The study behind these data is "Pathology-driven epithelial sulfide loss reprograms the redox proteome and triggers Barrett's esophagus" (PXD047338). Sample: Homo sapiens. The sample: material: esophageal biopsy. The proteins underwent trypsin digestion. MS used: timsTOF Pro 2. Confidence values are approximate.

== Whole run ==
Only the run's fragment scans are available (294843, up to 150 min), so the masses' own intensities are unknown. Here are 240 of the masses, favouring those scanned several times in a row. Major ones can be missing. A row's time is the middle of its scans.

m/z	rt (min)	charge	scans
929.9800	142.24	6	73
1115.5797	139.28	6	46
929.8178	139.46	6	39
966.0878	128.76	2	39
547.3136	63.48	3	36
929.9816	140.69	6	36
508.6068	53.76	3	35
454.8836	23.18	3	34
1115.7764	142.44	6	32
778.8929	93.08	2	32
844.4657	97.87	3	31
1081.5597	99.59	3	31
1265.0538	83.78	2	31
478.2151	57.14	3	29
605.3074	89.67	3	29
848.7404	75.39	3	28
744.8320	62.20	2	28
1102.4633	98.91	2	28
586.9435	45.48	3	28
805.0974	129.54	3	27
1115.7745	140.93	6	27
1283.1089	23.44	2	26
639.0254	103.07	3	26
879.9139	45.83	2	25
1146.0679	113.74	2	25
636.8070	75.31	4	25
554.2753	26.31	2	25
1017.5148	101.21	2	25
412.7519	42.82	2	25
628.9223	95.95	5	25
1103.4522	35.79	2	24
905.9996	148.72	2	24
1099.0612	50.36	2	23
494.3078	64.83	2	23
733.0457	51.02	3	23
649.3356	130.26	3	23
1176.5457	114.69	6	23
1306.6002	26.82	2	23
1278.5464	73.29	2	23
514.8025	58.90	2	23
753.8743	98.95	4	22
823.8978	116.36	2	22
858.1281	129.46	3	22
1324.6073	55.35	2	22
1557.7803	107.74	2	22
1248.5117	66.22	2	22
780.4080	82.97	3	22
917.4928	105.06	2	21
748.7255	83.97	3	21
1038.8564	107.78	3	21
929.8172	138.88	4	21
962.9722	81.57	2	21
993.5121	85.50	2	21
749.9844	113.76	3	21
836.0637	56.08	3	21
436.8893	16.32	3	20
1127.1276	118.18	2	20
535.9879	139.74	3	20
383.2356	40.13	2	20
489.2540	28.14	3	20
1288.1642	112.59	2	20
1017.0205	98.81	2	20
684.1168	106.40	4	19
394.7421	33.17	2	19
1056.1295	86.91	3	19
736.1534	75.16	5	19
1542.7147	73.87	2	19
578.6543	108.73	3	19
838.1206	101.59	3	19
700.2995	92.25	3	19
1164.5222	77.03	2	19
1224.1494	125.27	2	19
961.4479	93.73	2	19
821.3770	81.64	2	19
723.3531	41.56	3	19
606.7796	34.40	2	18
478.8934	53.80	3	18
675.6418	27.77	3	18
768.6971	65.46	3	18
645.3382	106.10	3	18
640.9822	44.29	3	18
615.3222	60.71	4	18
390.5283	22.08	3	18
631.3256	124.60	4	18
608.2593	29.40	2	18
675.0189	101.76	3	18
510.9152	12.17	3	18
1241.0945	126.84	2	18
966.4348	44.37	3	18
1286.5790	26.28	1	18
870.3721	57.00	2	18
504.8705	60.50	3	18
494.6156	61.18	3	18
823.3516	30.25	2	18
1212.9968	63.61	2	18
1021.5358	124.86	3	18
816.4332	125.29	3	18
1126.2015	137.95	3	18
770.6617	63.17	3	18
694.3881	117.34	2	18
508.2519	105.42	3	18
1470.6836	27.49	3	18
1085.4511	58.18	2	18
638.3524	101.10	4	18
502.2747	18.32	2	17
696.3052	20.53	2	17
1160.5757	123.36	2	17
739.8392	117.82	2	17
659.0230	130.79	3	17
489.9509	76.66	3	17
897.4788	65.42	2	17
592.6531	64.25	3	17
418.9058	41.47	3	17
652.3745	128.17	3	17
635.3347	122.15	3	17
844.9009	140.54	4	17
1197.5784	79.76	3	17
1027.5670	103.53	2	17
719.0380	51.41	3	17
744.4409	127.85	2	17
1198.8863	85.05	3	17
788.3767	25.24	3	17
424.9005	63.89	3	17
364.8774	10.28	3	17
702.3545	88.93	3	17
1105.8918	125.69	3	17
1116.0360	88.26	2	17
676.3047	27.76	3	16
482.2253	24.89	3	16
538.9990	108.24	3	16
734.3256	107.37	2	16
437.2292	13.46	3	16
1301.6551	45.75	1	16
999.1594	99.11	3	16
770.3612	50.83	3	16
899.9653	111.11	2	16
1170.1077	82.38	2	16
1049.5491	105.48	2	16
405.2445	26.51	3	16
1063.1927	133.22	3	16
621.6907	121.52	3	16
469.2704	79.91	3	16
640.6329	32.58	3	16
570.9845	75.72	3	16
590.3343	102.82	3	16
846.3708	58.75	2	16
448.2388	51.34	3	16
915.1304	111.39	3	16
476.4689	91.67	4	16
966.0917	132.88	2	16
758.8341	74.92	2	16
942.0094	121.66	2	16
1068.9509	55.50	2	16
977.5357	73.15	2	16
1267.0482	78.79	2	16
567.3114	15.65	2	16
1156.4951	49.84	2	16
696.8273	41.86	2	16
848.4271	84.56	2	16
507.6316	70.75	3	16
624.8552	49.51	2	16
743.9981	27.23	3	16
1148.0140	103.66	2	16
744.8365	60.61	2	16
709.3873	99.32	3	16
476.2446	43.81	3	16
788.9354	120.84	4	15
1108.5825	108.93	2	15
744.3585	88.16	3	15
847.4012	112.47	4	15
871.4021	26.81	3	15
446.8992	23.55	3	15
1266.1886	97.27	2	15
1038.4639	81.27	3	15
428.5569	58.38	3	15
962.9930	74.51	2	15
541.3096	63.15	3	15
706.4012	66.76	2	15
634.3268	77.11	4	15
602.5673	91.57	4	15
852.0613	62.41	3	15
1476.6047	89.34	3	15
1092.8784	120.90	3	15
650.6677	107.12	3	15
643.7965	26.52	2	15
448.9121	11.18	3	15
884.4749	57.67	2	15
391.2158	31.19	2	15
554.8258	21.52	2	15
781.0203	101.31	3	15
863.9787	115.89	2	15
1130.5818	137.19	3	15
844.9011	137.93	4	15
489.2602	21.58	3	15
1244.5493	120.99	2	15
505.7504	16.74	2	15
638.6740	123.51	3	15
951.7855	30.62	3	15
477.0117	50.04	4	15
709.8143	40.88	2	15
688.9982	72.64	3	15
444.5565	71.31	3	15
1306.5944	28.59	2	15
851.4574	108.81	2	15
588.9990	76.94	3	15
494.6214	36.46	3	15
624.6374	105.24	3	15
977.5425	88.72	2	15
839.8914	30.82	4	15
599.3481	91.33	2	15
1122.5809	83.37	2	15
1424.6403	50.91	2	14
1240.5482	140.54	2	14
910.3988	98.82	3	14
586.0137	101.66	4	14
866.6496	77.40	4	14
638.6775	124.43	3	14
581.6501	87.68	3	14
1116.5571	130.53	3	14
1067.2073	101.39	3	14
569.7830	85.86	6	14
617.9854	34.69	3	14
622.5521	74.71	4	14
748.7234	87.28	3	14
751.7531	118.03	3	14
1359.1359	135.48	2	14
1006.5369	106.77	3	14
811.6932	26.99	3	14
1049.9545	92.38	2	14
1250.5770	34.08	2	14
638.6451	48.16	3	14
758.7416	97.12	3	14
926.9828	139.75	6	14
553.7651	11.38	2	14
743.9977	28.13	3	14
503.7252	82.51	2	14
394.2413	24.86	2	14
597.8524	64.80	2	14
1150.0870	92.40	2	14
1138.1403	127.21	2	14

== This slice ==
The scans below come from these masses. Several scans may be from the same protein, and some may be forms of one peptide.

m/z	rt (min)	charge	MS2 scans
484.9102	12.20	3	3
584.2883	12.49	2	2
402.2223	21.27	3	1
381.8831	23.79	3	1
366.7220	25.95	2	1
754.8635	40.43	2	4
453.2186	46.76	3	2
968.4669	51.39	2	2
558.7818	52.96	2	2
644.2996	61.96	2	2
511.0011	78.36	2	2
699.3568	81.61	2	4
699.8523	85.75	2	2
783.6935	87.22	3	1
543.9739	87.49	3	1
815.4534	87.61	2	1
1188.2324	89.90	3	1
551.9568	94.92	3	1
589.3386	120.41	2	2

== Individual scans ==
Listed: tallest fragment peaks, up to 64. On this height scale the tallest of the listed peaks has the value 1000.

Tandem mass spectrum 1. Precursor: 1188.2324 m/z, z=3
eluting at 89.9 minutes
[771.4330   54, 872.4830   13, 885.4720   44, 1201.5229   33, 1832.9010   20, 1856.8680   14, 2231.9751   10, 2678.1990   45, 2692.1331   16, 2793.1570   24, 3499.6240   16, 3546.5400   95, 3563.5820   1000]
Peptide call: [Acetyl]-M[Oxidation]DSAGQDINLNSPNKGLLSDSM[Oxidation]TDVPVDTGVAAR - 60%
Fragment ions: y9 at 885.4720; b25 at 2678.1990

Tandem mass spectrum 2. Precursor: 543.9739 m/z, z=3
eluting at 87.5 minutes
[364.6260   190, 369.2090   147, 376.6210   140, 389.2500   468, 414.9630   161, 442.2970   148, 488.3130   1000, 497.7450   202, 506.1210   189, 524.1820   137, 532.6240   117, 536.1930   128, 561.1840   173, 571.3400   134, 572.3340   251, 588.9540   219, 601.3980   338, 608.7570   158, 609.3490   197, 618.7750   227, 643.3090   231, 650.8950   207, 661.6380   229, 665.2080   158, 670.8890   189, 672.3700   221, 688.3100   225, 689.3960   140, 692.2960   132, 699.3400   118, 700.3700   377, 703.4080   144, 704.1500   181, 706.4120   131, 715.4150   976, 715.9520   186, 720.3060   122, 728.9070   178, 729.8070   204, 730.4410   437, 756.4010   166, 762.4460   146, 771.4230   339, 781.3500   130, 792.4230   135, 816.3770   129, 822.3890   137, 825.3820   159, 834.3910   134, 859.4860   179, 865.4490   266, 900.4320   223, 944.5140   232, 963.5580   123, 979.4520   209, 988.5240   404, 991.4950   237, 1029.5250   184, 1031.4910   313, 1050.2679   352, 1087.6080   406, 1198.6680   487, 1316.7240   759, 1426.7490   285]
Peptide call: AELTKVEEEIVTLR - 99%
Fragment ions: y3 at 389.2500; y4 at 488.3130; y5 at 601.3980; y6 at 730.4410; y7 at 859.4860; y8 at 988.5240; y9 at 1087.6080; y11 at 1316.7240; y12²⁺ at 715.4150; b7 at 771.4230; b9 at 1029.5250; y10-NH3 at 1198.6680; y12-H2O²⁺ at 706.4120

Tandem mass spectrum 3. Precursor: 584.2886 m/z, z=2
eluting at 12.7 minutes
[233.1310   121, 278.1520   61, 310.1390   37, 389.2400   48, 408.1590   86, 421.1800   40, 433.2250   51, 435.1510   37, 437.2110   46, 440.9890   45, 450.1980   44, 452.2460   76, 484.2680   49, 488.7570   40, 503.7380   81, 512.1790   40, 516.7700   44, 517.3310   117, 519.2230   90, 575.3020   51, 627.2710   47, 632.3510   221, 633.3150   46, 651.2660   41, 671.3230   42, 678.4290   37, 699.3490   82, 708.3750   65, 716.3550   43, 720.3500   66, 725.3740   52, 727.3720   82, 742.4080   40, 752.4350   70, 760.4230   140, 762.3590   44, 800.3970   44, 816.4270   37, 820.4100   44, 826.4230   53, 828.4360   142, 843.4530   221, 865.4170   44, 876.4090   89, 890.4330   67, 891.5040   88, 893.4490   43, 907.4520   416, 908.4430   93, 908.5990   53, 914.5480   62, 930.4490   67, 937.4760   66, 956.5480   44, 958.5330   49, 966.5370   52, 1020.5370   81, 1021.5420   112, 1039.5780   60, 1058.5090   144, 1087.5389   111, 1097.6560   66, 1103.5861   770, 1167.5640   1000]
Peptide call: M[Oxidation]IM[Oxidation]QDKLEK - 99%
Fragment ions: y3 at 389.2400; y4 at 517.3310; y5 at 632.3510; y6 at 760.4230; y7 at 907.4520; y8 at 1020.5370; b3 at 408.1590; y6-H2O at 742.4080; y7-CH4SO at 843.4530; y7-NH3 at 890.4330; a2 at 233.1310; precursor at 1167.5640; internal-M[Oxidation]QDK at 519.2230

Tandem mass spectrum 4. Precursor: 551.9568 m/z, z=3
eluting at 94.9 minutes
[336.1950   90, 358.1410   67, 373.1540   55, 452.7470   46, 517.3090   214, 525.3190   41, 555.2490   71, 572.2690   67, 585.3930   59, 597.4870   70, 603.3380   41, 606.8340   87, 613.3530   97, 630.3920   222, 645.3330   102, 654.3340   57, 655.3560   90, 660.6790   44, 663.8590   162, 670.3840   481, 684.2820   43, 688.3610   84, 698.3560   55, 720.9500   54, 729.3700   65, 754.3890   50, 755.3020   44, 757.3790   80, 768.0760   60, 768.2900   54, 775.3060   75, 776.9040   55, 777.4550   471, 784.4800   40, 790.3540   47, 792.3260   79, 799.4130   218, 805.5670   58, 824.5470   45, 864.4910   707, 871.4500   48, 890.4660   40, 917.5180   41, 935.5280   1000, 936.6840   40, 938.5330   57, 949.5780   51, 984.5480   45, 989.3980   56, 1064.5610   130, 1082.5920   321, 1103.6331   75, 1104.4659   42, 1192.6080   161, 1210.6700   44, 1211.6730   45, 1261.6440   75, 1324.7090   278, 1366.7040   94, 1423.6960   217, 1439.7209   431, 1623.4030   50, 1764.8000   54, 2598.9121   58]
Peptide call: TLN[Deamidated]NQFASFIDKVR - 80% or TLNN[Deamidated]QFASFIDKVR - 15%
Same sequence; the site is what is uncertain.
Fragment ions for the first candidate: y4 at 517.3090; y5 at 630.3920; y6 at 777.4550; y7 at 864.4910; y8 at 935.5280; y9 at 1082.5920; y10 at 1210.6700; y11 at 1324.7090; y12 at 1439.7209; y13²⁺ at 776.9040; b5 at 572.2690; y8-H2O at 917.5180; y11-NH3²⁺ at 654.3340; b5-NH3 at 555.2490; y10 iso1 at 1211.6730

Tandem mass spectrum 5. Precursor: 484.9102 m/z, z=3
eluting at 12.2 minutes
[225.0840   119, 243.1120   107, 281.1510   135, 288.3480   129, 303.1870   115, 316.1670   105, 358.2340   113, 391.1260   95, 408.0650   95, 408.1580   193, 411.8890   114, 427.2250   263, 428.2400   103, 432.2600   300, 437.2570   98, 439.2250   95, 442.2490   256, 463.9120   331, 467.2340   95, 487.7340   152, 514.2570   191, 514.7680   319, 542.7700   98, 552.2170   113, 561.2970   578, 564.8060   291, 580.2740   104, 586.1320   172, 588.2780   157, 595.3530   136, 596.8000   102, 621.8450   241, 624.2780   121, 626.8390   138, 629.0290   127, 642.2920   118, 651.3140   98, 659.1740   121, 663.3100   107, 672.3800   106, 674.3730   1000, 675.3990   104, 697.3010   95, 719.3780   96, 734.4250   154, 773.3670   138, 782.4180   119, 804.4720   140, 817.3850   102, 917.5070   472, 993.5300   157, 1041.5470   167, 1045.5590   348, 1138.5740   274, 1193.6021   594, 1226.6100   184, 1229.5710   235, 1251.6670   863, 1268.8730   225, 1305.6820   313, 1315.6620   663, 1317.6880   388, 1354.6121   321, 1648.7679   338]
Relative to scan 3, this peptide measures about 285.15 Da heavier. Recurring here: that scan's b3. Moved by the same mass: scan 3's y3 to 674.3730 (y5 here), y5 to 917.5070 (y7 here), y6 to 1045.5590 (y8 here), y8 to 1305.6820 (y10 here).
Peptide call: M[Oxidation]IM[Oxidation]QDKLEKER - 99%
Fragment ions: y3 at 432.2600; y4 at 561.2970; y4²⁺ at 281.1510; y5 at 674.3730; y7 at 917.5070; y8 at 1045.5590; y9²⁺ at 596.8000; y10 at 1305.6820; b3 at 408.1580; y8-NH3²⁺ at 514.7680; b2-H2O at 243.1120; internal-M[Oxidation]QD at 391.1260

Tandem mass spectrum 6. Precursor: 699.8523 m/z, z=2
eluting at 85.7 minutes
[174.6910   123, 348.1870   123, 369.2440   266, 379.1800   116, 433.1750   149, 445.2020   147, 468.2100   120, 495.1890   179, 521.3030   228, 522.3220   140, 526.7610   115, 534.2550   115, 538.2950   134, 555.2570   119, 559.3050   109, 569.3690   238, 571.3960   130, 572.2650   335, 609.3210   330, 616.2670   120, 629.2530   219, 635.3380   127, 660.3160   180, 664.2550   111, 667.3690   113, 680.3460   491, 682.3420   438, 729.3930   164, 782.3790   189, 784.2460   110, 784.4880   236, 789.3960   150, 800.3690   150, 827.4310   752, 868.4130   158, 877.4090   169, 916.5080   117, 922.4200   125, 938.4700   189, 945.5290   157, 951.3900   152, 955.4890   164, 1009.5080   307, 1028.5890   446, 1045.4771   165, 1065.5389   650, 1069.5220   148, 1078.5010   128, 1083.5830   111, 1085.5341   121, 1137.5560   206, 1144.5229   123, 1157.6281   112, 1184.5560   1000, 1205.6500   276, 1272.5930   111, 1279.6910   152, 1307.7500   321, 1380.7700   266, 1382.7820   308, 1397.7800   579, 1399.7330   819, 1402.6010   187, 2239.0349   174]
Peptide call: TLN[Deamidated]NQFASFIDK - 95%
Fragment ions: y5 at 609.3210; y7 at 827.4310; y8 at 955.4890; y9 at 1069.5220; y10 at 1184.5560; b5 at 572.2650; b8 at 877.4090; b10 at 1137.5560; y8-NH3 at 938.4700; y9-NH3²⁺ at 526.7610

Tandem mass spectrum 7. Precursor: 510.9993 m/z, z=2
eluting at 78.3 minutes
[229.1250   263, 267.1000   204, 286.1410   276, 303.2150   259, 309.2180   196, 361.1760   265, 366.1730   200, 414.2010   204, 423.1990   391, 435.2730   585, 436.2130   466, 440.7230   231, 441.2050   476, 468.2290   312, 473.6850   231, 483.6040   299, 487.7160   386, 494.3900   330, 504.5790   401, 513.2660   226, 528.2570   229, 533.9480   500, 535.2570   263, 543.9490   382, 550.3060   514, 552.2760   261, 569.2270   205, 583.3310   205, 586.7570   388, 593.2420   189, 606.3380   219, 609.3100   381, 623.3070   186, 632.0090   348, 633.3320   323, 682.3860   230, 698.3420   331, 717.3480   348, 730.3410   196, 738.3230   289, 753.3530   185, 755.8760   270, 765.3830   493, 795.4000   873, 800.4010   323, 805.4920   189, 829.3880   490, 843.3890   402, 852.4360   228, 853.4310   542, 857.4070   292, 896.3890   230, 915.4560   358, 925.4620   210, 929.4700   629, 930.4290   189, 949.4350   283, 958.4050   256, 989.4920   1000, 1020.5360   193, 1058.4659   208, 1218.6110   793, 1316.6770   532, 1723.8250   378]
Peptide call: no reliable match
A peptide near this m/z would explain some peaks: VDINAPDVEVHGPDWHLK, 4+, precursor 511.01. Ions: b5 at 513.2660; y4 at 583.3310; y7 at 852.4360; y8 at 989.4920; y11 at 1316.6770

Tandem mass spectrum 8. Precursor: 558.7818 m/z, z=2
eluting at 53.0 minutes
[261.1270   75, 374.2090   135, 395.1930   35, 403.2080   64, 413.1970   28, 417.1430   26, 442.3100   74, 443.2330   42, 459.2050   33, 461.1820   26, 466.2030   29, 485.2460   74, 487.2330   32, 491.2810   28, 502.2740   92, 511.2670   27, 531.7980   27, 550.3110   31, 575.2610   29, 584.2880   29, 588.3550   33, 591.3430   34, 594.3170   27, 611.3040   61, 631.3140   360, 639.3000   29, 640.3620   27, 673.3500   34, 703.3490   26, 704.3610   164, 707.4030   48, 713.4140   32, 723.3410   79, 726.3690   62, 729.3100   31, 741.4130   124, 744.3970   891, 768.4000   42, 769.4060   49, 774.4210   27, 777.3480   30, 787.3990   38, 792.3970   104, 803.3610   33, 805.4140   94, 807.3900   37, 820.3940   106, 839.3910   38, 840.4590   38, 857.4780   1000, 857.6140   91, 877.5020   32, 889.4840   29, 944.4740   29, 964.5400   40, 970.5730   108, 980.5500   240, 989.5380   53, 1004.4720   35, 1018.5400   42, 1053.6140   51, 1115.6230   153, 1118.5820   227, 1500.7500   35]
Peptide call: [Gln->pyro-Glu]-QSLTM[Oxidation]DPVVK - 90%
Fragment ions: y4 at 442.3100; y6 at 704.3610; y7 at 805.4140; y7²⁺ at 403.2080; b4 at 413.1970; y6-CH4SO at 640.3620; y7-CH4SO at 741.4130; y7-H2O at 787.3990; b4-H2O at 395.1930; b8-CH4SO at 807.3900
Likely interfering peptide: M[Oxidation]ILLEVNNR, 2+, precursor 559.30. Ions: b2 at 261.1270; b3 at 374.2090; y4 at 502.2740; y5 at 631.3140; y6 at 744.3970; y7 at 857.4780

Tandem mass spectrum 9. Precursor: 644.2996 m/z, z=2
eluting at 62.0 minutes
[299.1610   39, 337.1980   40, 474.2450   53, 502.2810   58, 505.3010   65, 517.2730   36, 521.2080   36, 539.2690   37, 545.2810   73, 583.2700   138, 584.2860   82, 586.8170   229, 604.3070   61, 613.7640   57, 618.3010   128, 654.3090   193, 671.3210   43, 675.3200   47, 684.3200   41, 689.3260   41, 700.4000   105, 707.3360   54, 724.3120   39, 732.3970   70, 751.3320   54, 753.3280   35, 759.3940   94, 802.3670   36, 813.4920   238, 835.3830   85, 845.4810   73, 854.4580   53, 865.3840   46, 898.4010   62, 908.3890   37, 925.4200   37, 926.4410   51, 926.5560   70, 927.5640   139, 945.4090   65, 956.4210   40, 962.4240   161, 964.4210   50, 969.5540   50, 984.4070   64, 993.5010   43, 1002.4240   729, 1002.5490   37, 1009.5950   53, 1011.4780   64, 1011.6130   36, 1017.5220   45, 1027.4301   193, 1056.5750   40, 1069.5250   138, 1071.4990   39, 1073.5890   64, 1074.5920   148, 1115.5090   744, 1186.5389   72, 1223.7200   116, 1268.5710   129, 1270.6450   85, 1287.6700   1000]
Peptide call: no reliable match

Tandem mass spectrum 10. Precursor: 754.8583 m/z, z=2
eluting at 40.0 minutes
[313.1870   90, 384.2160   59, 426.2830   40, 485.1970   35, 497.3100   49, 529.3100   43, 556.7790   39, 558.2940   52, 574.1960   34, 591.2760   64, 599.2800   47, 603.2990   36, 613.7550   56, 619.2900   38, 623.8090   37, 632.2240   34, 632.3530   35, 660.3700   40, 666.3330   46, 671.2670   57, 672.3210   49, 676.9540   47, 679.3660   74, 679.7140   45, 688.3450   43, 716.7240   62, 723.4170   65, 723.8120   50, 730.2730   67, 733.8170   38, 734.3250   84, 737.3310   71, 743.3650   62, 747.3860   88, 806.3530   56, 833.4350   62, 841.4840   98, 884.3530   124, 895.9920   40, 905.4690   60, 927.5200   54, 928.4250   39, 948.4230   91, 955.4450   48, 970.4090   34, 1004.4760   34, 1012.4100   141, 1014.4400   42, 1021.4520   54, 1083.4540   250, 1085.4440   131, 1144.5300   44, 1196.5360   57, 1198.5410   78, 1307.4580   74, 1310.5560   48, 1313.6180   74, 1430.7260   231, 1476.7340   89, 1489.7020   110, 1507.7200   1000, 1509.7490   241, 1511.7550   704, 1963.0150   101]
Peptide call: AQLLAQM[Oxidation]DVSM[Oxidation]GGR - 90%
Fragment ions: y7 at 737.3310; y8 at 884.3530; y9 at 1012.4100; y10 at 1083.4540; y11 at 1196.5360; b3 at 313.1870; b5 at 497.3100; y9-CH4SO at 948.4230

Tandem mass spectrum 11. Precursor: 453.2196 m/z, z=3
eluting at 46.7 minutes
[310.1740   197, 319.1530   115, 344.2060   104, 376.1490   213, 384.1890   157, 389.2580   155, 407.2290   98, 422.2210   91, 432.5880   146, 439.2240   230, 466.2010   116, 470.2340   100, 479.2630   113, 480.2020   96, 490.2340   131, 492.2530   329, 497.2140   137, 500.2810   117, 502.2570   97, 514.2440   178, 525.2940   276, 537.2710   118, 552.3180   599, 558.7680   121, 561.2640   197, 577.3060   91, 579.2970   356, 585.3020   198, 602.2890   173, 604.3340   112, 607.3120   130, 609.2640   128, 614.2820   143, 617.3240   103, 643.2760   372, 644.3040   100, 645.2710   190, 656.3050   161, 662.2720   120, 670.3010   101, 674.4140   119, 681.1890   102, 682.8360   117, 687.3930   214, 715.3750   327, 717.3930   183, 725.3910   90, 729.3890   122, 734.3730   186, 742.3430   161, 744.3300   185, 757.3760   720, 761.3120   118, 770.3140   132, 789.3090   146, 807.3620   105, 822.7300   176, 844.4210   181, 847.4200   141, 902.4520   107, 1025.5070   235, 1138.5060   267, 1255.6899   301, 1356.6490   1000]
Peptide call: KFLYYEM[Oxidation]GYK - 98%
Fragment ions: y2 at 310.1740; y5 at 643.2760; b3 at 389.2580; b4 at 552.3180; b5 at 715.3750; b6 at 844.4210; y4-NH3 at 497.2140; y6-CH4SO at 742.3430; y6-NH3 at 789.3090

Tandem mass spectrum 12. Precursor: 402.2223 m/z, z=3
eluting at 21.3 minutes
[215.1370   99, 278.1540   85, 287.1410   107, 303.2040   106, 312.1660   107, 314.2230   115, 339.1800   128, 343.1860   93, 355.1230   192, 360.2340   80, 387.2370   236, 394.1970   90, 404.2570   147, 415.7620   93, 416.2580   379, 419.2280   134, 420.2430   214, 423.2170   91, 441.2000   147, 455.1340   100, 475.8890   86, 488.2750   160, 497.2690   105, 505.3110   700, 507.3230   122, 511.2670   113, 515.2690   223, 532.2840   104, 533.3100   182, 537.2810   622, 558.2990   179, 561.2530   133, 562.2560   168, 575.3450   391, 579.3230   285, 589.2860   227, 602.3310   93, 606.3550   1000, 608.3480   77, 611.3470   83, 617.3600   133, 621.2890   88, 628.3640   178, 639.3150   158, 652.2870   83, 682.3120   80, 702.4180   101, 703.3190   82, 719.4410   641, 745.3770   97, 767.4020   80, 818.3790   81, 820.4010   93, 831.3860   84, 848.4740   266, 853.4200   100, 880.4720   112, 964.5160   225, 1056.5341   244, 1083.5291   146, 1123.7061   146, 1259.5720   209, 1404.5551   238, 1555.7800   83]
Peptide call: LQDELTTTKR - 99%
Fragment ions: y3 at 404.2570; y4 at 505.3110; y5 at 606.3550; y6 at 719.4410; y7 at 848.4740; y3-NH3 at 387.2370; y4-NH3 at 488.2750; y6-NH3 at 702.4180; y9-H2O²⁺ at 537.2810

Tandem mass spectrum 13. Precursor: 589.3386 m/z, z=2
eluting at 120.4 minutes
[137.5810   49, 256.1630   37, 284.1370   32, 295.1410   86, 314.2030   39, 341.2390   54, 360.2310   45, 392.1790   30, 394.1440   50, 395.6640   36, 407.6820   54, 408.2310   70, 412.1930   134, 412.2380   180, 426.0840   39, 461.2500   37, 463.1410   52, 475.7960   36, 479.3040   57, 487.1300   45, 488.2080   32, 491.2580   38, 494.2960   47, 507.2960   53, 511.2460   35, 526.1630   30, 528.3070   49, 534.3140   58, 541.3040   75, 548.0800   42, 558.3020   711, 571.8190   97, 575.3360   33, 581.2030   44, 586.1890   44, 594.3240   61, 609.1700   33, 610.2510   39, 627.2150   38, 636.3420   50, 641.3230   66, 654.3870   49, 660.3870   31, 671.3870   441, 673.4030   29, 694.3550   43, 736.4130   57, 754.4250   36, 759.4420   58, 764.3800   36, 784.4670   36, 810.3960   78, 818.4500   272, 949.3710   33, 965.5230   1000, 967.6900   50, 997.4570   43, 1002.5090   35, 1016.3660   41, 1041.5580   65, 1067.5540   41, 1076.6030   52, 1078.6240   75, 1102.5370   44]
Peptide call: VIFFLPWQK - 99%
Fragment ions: y3 at 461.2500; y4 at 558.3020; y5 at 671.3870; y6 at 818.4500; y7 at 965.5230; b3 at 360.2310; b4 at 507.2960; a4 at 479.3040; internal-PW at 284.1370; internal-FF at 295.1410; internal-IFF at 408.2310

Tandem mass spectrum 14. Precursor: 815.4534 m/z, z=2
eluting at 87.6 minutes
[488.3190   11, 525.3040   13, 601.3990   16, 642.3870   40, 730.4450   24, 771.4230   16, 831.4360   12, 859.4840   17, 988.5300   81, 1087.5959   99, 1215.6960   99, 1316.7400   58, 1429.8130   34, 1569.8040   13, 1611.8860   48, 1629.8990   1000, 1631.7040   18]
Same neutral mass as scan 2, at another charge and at about the same time. Shared peaks include scan 2's b7, y4, y5, y6, y7, y8, y9 and y11.
Peptide call: AELTKVEEEIVTLR - 99%
Fragment ions: y4 at 488.3190; y5 at 601.3990; y6 at 730.4450; y7 at 859.4840; y8 at 988.5300; y9 at 1087.5959; y10 at 1215.6960; y11 at 1316.7400; y12 at 1429.8130; b6 at 642.3870; b7 at 771.4230; b5-H2O at 525.3040; precursor at 1629.8990

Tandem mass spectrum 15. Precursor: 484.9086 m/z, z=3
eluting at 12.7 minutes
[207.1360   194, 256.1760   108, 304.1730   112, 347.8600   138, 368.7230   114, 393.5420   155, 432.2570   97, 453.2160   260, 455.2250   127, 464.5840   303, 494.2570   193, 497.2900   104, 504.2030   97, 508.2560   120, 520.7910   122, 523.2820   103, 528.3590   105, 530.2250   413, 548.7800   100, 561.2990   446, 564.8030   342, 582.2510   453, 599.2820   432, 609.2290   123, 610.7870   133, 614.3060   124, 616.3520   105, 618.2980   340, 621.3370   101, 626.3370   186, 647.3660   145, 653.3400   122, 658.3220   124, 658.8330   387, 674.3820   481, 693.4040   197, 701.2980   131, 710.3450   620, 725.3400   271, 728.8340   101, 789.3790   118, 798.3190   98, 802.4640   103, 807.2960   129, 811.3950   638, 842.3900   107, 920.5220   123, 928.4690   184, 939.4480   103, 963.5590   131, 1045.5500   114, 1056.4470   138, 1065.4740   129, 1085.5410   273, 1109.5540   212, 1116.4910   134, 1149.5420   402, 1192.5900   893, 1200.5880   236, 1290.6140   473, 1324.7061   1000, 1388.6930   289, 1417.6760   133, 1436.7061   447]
Same precursor as scan 5 and at about the same time. The peaks in common include that scan's y3, y4, y5 and y8.
Peptide call: M[Oxidation]IM[Oxidation]QDKLEKER - 99%
Fragment ions: y3 at 432.2570; y4 at 561.2990; y5 at 674.3820; y6 at 802.4640; y8 at 1045.5500; y8²⁺ at 523.2820; y9 at 1192.5900; y10²⁺ at 653.3400; b9 at 1149.5420; y10-CH4SO²⁺ at 621.3370

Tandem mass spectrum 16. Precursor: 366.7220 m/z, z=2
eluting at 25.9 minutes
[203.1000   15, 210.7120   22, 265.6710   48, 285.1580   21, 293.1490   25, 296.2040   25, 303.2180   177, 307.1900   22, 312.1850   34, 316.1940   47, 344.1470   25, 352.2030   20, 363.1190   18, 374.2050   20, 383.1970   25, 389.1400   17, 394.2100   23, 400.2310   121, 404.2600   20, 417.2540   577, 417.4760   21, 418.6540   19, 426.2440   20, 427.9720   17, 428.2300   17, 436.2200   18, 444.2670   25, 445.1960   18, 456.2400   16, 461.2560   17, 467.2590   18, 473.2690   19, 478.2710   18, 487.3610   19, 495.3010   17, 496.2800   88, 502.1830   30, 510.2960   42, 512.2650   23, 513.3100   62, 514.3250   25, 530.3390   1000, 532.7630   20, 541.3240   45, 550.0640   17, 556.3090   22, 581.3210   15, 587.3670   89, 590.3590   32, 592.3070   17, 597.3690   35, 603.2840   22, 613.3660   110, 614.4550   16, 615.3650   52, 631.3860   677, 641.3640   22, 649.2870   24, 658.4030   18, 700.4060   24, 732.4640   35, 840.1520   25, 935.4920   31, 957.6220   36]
Peptide call: TTLGGRK - 90%
Fragment ions: y2 at 303.2180; y4 at 417.2540; y5 at 530.3390; y5²⁺ at 265.6710; y6 at 631.3860; y6²⁺ at 316.1940; b2 at 203.1000; y4-NH3 at 400.2310; y5-NH3 at 513.3100; y6-H2O at 613.3660; y6-H2O²⁺ at 307.1900; b6-NH3²⁺ at 285.1580

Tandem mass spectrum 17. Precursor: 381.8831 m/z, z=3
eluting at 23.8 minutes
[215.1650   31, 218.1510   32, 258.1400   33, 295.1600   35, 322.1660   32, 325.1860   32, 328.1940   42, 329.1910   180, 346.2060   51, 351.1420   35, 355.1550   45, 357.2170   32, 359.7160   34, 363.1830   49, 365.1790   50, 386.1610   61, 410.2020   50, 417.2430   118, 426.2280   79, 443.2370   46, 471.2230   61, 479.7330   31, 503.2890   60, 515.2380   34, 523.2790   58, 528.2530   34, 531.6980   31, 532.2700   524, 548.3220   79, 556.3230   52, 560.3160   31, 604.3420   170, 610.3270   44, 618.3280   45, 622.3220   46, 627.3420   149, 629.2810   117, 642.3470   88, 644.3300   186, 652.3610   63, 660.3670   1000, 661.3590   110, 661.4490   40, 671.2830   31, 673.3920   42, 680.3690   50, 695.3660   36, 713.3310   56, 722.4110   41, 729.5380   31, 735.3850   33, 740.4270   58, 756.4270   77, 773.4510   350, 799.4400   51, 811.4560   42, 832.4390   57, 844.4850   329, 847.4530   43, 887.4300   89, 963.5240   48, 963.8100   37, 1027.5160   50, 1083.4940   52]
Peptide call: GELALKDAQAK - 99%
Fragment ions: y2 at 218.1510; y3 at 346.2060; y4 at 417.2430; y5 at 532.2700; y6 at 660.3670; y7 at 773.4510; y8 at 844.4850; y3-H2O at 328.1940; y5-NH3 at 515.2380; y6-H2O at 642.3470; y7-NH3 at 756.4270

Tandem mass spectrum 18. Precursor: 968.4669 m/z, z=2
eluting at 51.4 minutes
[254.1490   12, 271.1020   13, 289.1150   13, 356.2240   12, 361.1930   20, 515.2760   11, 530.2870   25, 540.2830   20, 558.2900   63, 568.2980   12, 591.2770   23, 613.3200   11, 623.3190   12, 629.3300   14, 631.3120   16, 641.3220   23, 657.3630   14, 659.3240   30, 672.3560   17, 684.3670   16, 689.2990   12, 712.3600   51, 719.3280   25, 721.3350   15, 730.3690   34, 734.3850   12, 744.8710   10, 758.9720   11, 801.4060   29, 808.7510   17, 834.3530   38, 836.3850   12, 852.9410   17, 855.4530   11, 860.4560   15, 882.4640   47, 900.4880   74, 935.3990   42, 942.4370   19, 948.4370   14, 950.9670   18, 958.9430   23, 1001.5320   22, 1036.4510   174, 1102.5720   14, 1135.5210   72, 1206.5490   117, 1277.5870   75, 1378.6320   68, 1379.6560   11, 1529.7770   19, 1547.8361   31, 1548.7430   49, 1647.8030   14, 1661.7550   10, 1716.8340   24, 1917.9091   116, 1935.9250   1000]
Peptide call: GSSGVGLTAAVTTDQETGER - 99%
Fragment ions: y5 at 591.2770; y6 at 719.3280; y7 at 834.3530; y8 at 935.3990; y9 at 1036.4510; y10 at 1135.5210; y11 at 1206.5490; y12 at 1277.5870; y13 at 1378.6320; y15 at 1548.7430; y16 at 1647.8030; b4 at 289.1150; b7 at 558.2900; b8 at 659.3240; b9 at 730.3690; b10 at 801.4060; b11 at 900.4880; b12 at 1001.5320; b13 at 1102.5720; b4-H2O at 271.1020; b7-H2O at 540.2830; b8-H2O at 641.3220; b9-H2O at 712.3600; b11-H2O at 882.4640; a7 at 530.2870; precursor at 1935.9250

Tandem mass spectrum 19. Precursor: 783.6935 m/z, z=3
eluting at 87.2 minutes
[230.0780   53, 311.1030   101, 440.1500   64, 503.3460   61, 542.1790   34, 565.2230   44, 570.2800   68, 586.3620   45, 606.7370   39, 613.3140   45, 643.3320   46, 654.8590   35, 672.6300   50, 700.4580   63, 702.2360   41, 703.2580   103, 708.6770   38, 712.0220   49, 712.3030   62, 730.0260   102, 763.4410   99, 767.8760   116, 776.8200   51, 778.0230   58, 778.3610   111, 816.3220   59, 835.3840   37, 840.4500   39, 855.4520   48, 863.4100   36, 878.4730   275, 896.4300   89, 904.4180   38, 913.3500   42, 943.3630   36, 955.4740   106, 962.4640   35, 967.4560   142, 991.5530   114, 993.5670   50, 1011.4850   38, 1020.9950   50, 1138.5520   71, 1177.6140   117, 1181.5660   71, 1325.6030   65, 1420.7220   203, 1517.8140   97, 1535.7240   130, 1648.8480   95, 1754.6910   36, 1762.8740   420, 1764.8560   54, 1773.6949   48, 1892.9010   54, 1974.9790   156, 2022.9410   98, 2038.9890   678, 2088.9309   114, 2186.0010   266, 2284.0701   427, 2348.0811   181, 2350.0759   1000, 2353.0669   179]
Peptide call: YM[Oxidation]EFDLNNEGEIDLM[Oxidation]SLKR - 99%
Fragment ions: y6 at 763.4410; y7 at 878.4730; y8 at 991.5530; y10 at 1177.6140; y12 at 1420.7220; y13²⁺ at 767.8760; y15 at 1762.8740; y16²⁺ at 955.4740; y17 at 2038.9890; y18 at 2186.0010; b2 at 311.1030; b3 at 440.1500; b5 at 702.2360; y5-CH4SO at 586.3620; y16-NH3 at 1892.9010; y17-CH4SO at 1974.9790; y17-NH3²⁺ at 1011.4850; precursor-NH3³⁺ at 778.0230; precursor-NH3³⁺ iso1 at 778.3610
Likely interfering peptide: GLASGDVAAIFM[Oxidation]ENR, 2+, precursor 783.88. Ions: y5 at 712.3030; b10 at 855.4520; y7 at 896.4300; y8 at 967.4560; y12 at 1325.6030

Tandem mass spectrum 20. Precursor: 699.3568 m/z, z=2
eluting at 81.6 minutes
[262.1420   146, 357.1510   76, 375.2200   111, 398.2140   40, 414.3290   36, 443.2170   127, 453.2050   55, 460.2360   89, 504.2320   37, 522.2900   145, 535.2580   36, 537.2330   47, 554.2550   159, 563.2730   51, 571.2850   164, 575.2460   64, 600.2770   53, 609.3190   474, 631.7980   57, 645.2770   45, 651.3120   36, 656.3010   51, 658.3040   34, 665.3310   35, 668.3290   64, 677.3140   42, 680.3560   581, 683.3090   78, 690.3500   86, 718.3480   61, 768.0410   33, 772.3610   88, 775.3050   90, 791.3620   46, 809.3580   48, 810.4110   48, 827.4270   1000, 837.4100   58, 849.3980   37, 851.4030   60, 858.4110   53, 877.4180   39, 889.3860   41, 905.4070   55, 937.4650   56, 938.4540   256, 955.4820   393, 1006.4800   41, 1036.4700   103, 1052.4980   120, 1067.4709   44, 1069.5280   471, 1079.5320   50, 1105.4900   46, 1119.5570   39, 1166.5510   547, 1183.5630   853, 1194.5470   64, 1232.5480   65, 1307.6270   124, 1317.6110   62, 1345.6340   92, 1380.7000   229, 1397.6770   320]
Against scan 6, this peptide measures about 0.99 Da lighter. Shared peaks include that scan's y5, y7, y8 and y9. Shifted by that mass: that scan's b5 to 571.2850, y10 to 1183.5630.
Peptide call: TLNNQFASFIDK - 99%
Fragment ions: y2 at 262.1420; y3 at 375.2200; y4 at 522.2900; y5 at 609.3190; y6 at 680.3560; y7 at 827.4270; y8 at 955.4820; y9 at 1069.5280; y9²⁺ at 535.2580; y10 at 1183.5630; b4 at 443.2170; b5 at 571.2850; b6 at 718.3480; y7-NH3 at 810.4110; y8-H2O at 937.4650; y8-NH3 at 938.4540; y9-NH3 at 1052.4980; y10-NH3 at 1166.5510; b5-NH3 at 554.2550; b7-NH3 at 772.3610; b8-H2O at 858.4110; b10-NH3 at 1119.5570; precursor-H2O²⁺ at 690.3500; internal-NNQ at 357.1510

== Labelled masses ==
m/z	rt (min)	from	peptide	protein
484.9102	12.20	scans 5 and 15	M[Oxidation]IM[Oxidation]QDKLEKER	HSPA4 (or a close relative)
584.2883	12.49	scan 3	M[Oxidation]IM[Oxidation]QDKLEK	HSPA4 (or a close relative)
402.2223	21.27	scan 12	LQDELTTTKR	PPP1R21
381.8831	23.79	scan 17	GELALKDAQAK	KRT78 (or a close relative), a contaminant
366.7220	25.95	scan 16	TTLGGRK	HSPA4
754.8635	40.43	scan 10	AQLLAQM[Oxidation]DVSM[Oxidation]GGR	YME1L1
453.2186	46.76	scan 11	KFLYYEM[Oxidation]GYK	GPD2
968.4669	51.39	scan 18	GSSGVGLTAAVTTDQETGER	MCM3
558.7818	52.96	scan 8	[Gln->pyro-Glu]-QSLTM[Oxidation]DPVVK	HSPA4
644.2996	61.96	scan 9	unknown	-
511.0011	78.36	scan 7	unknown	-
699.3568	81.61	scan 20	TLNNQFASFIDK	KRT78 (or a close relative), a contaminant
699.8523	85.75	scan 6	TLN[Deamidated]NQFASFIDK	KRT78 (or a close relative), a contaminant
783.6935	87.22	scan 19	YM[Oxidation]EFDLNNEGEIDLM[Oxidation]SLKR	AIF1L
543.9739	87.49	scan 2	AELTKVEEEIVTLR	TPD52L2
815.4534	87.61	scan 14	AELTKVEEEIVTLR	TPD52L2
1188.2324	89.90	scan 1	[Acetyl]-M[Oxidation]DSAGQDINLNSPNKGLLSDSM[Oxidation]TDVPVDTGVAAR (uncertain)	TPD52L2, if the peptide is right
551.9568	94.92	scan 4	TLN[Deamidated]NQFASFIDKVR (site uncertain)	KRT78 (or a close relative), a contaminant
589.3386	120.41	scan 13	VIFFLPWQK	GPD2

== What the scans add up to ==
- Scans 3, 5, 8, 15 and 16: 4 peptides of Heat shock 70 kDa protein 4 (HSPA4, P34932). These scans cover residues 229-235, 604-614 and 755-764 of its 840 residues. 2 of the peptides could also come from a close relative.
- Scans 4, 6, 17 and 20: 3 peptides of Keratin, type II cytoskeletal 78 (KRT78, Q8N1N4), a common contaminant. These scans cover residues 117-130 and 364-374 of its 520 residues.
- Scans 11 and 13: 2 peptides of Glycerol-3-phosphate dehydrogenase, mitochondrial (GPD2, P43304). These scans cover residues 340-348 and 597-606 of its 727 residues.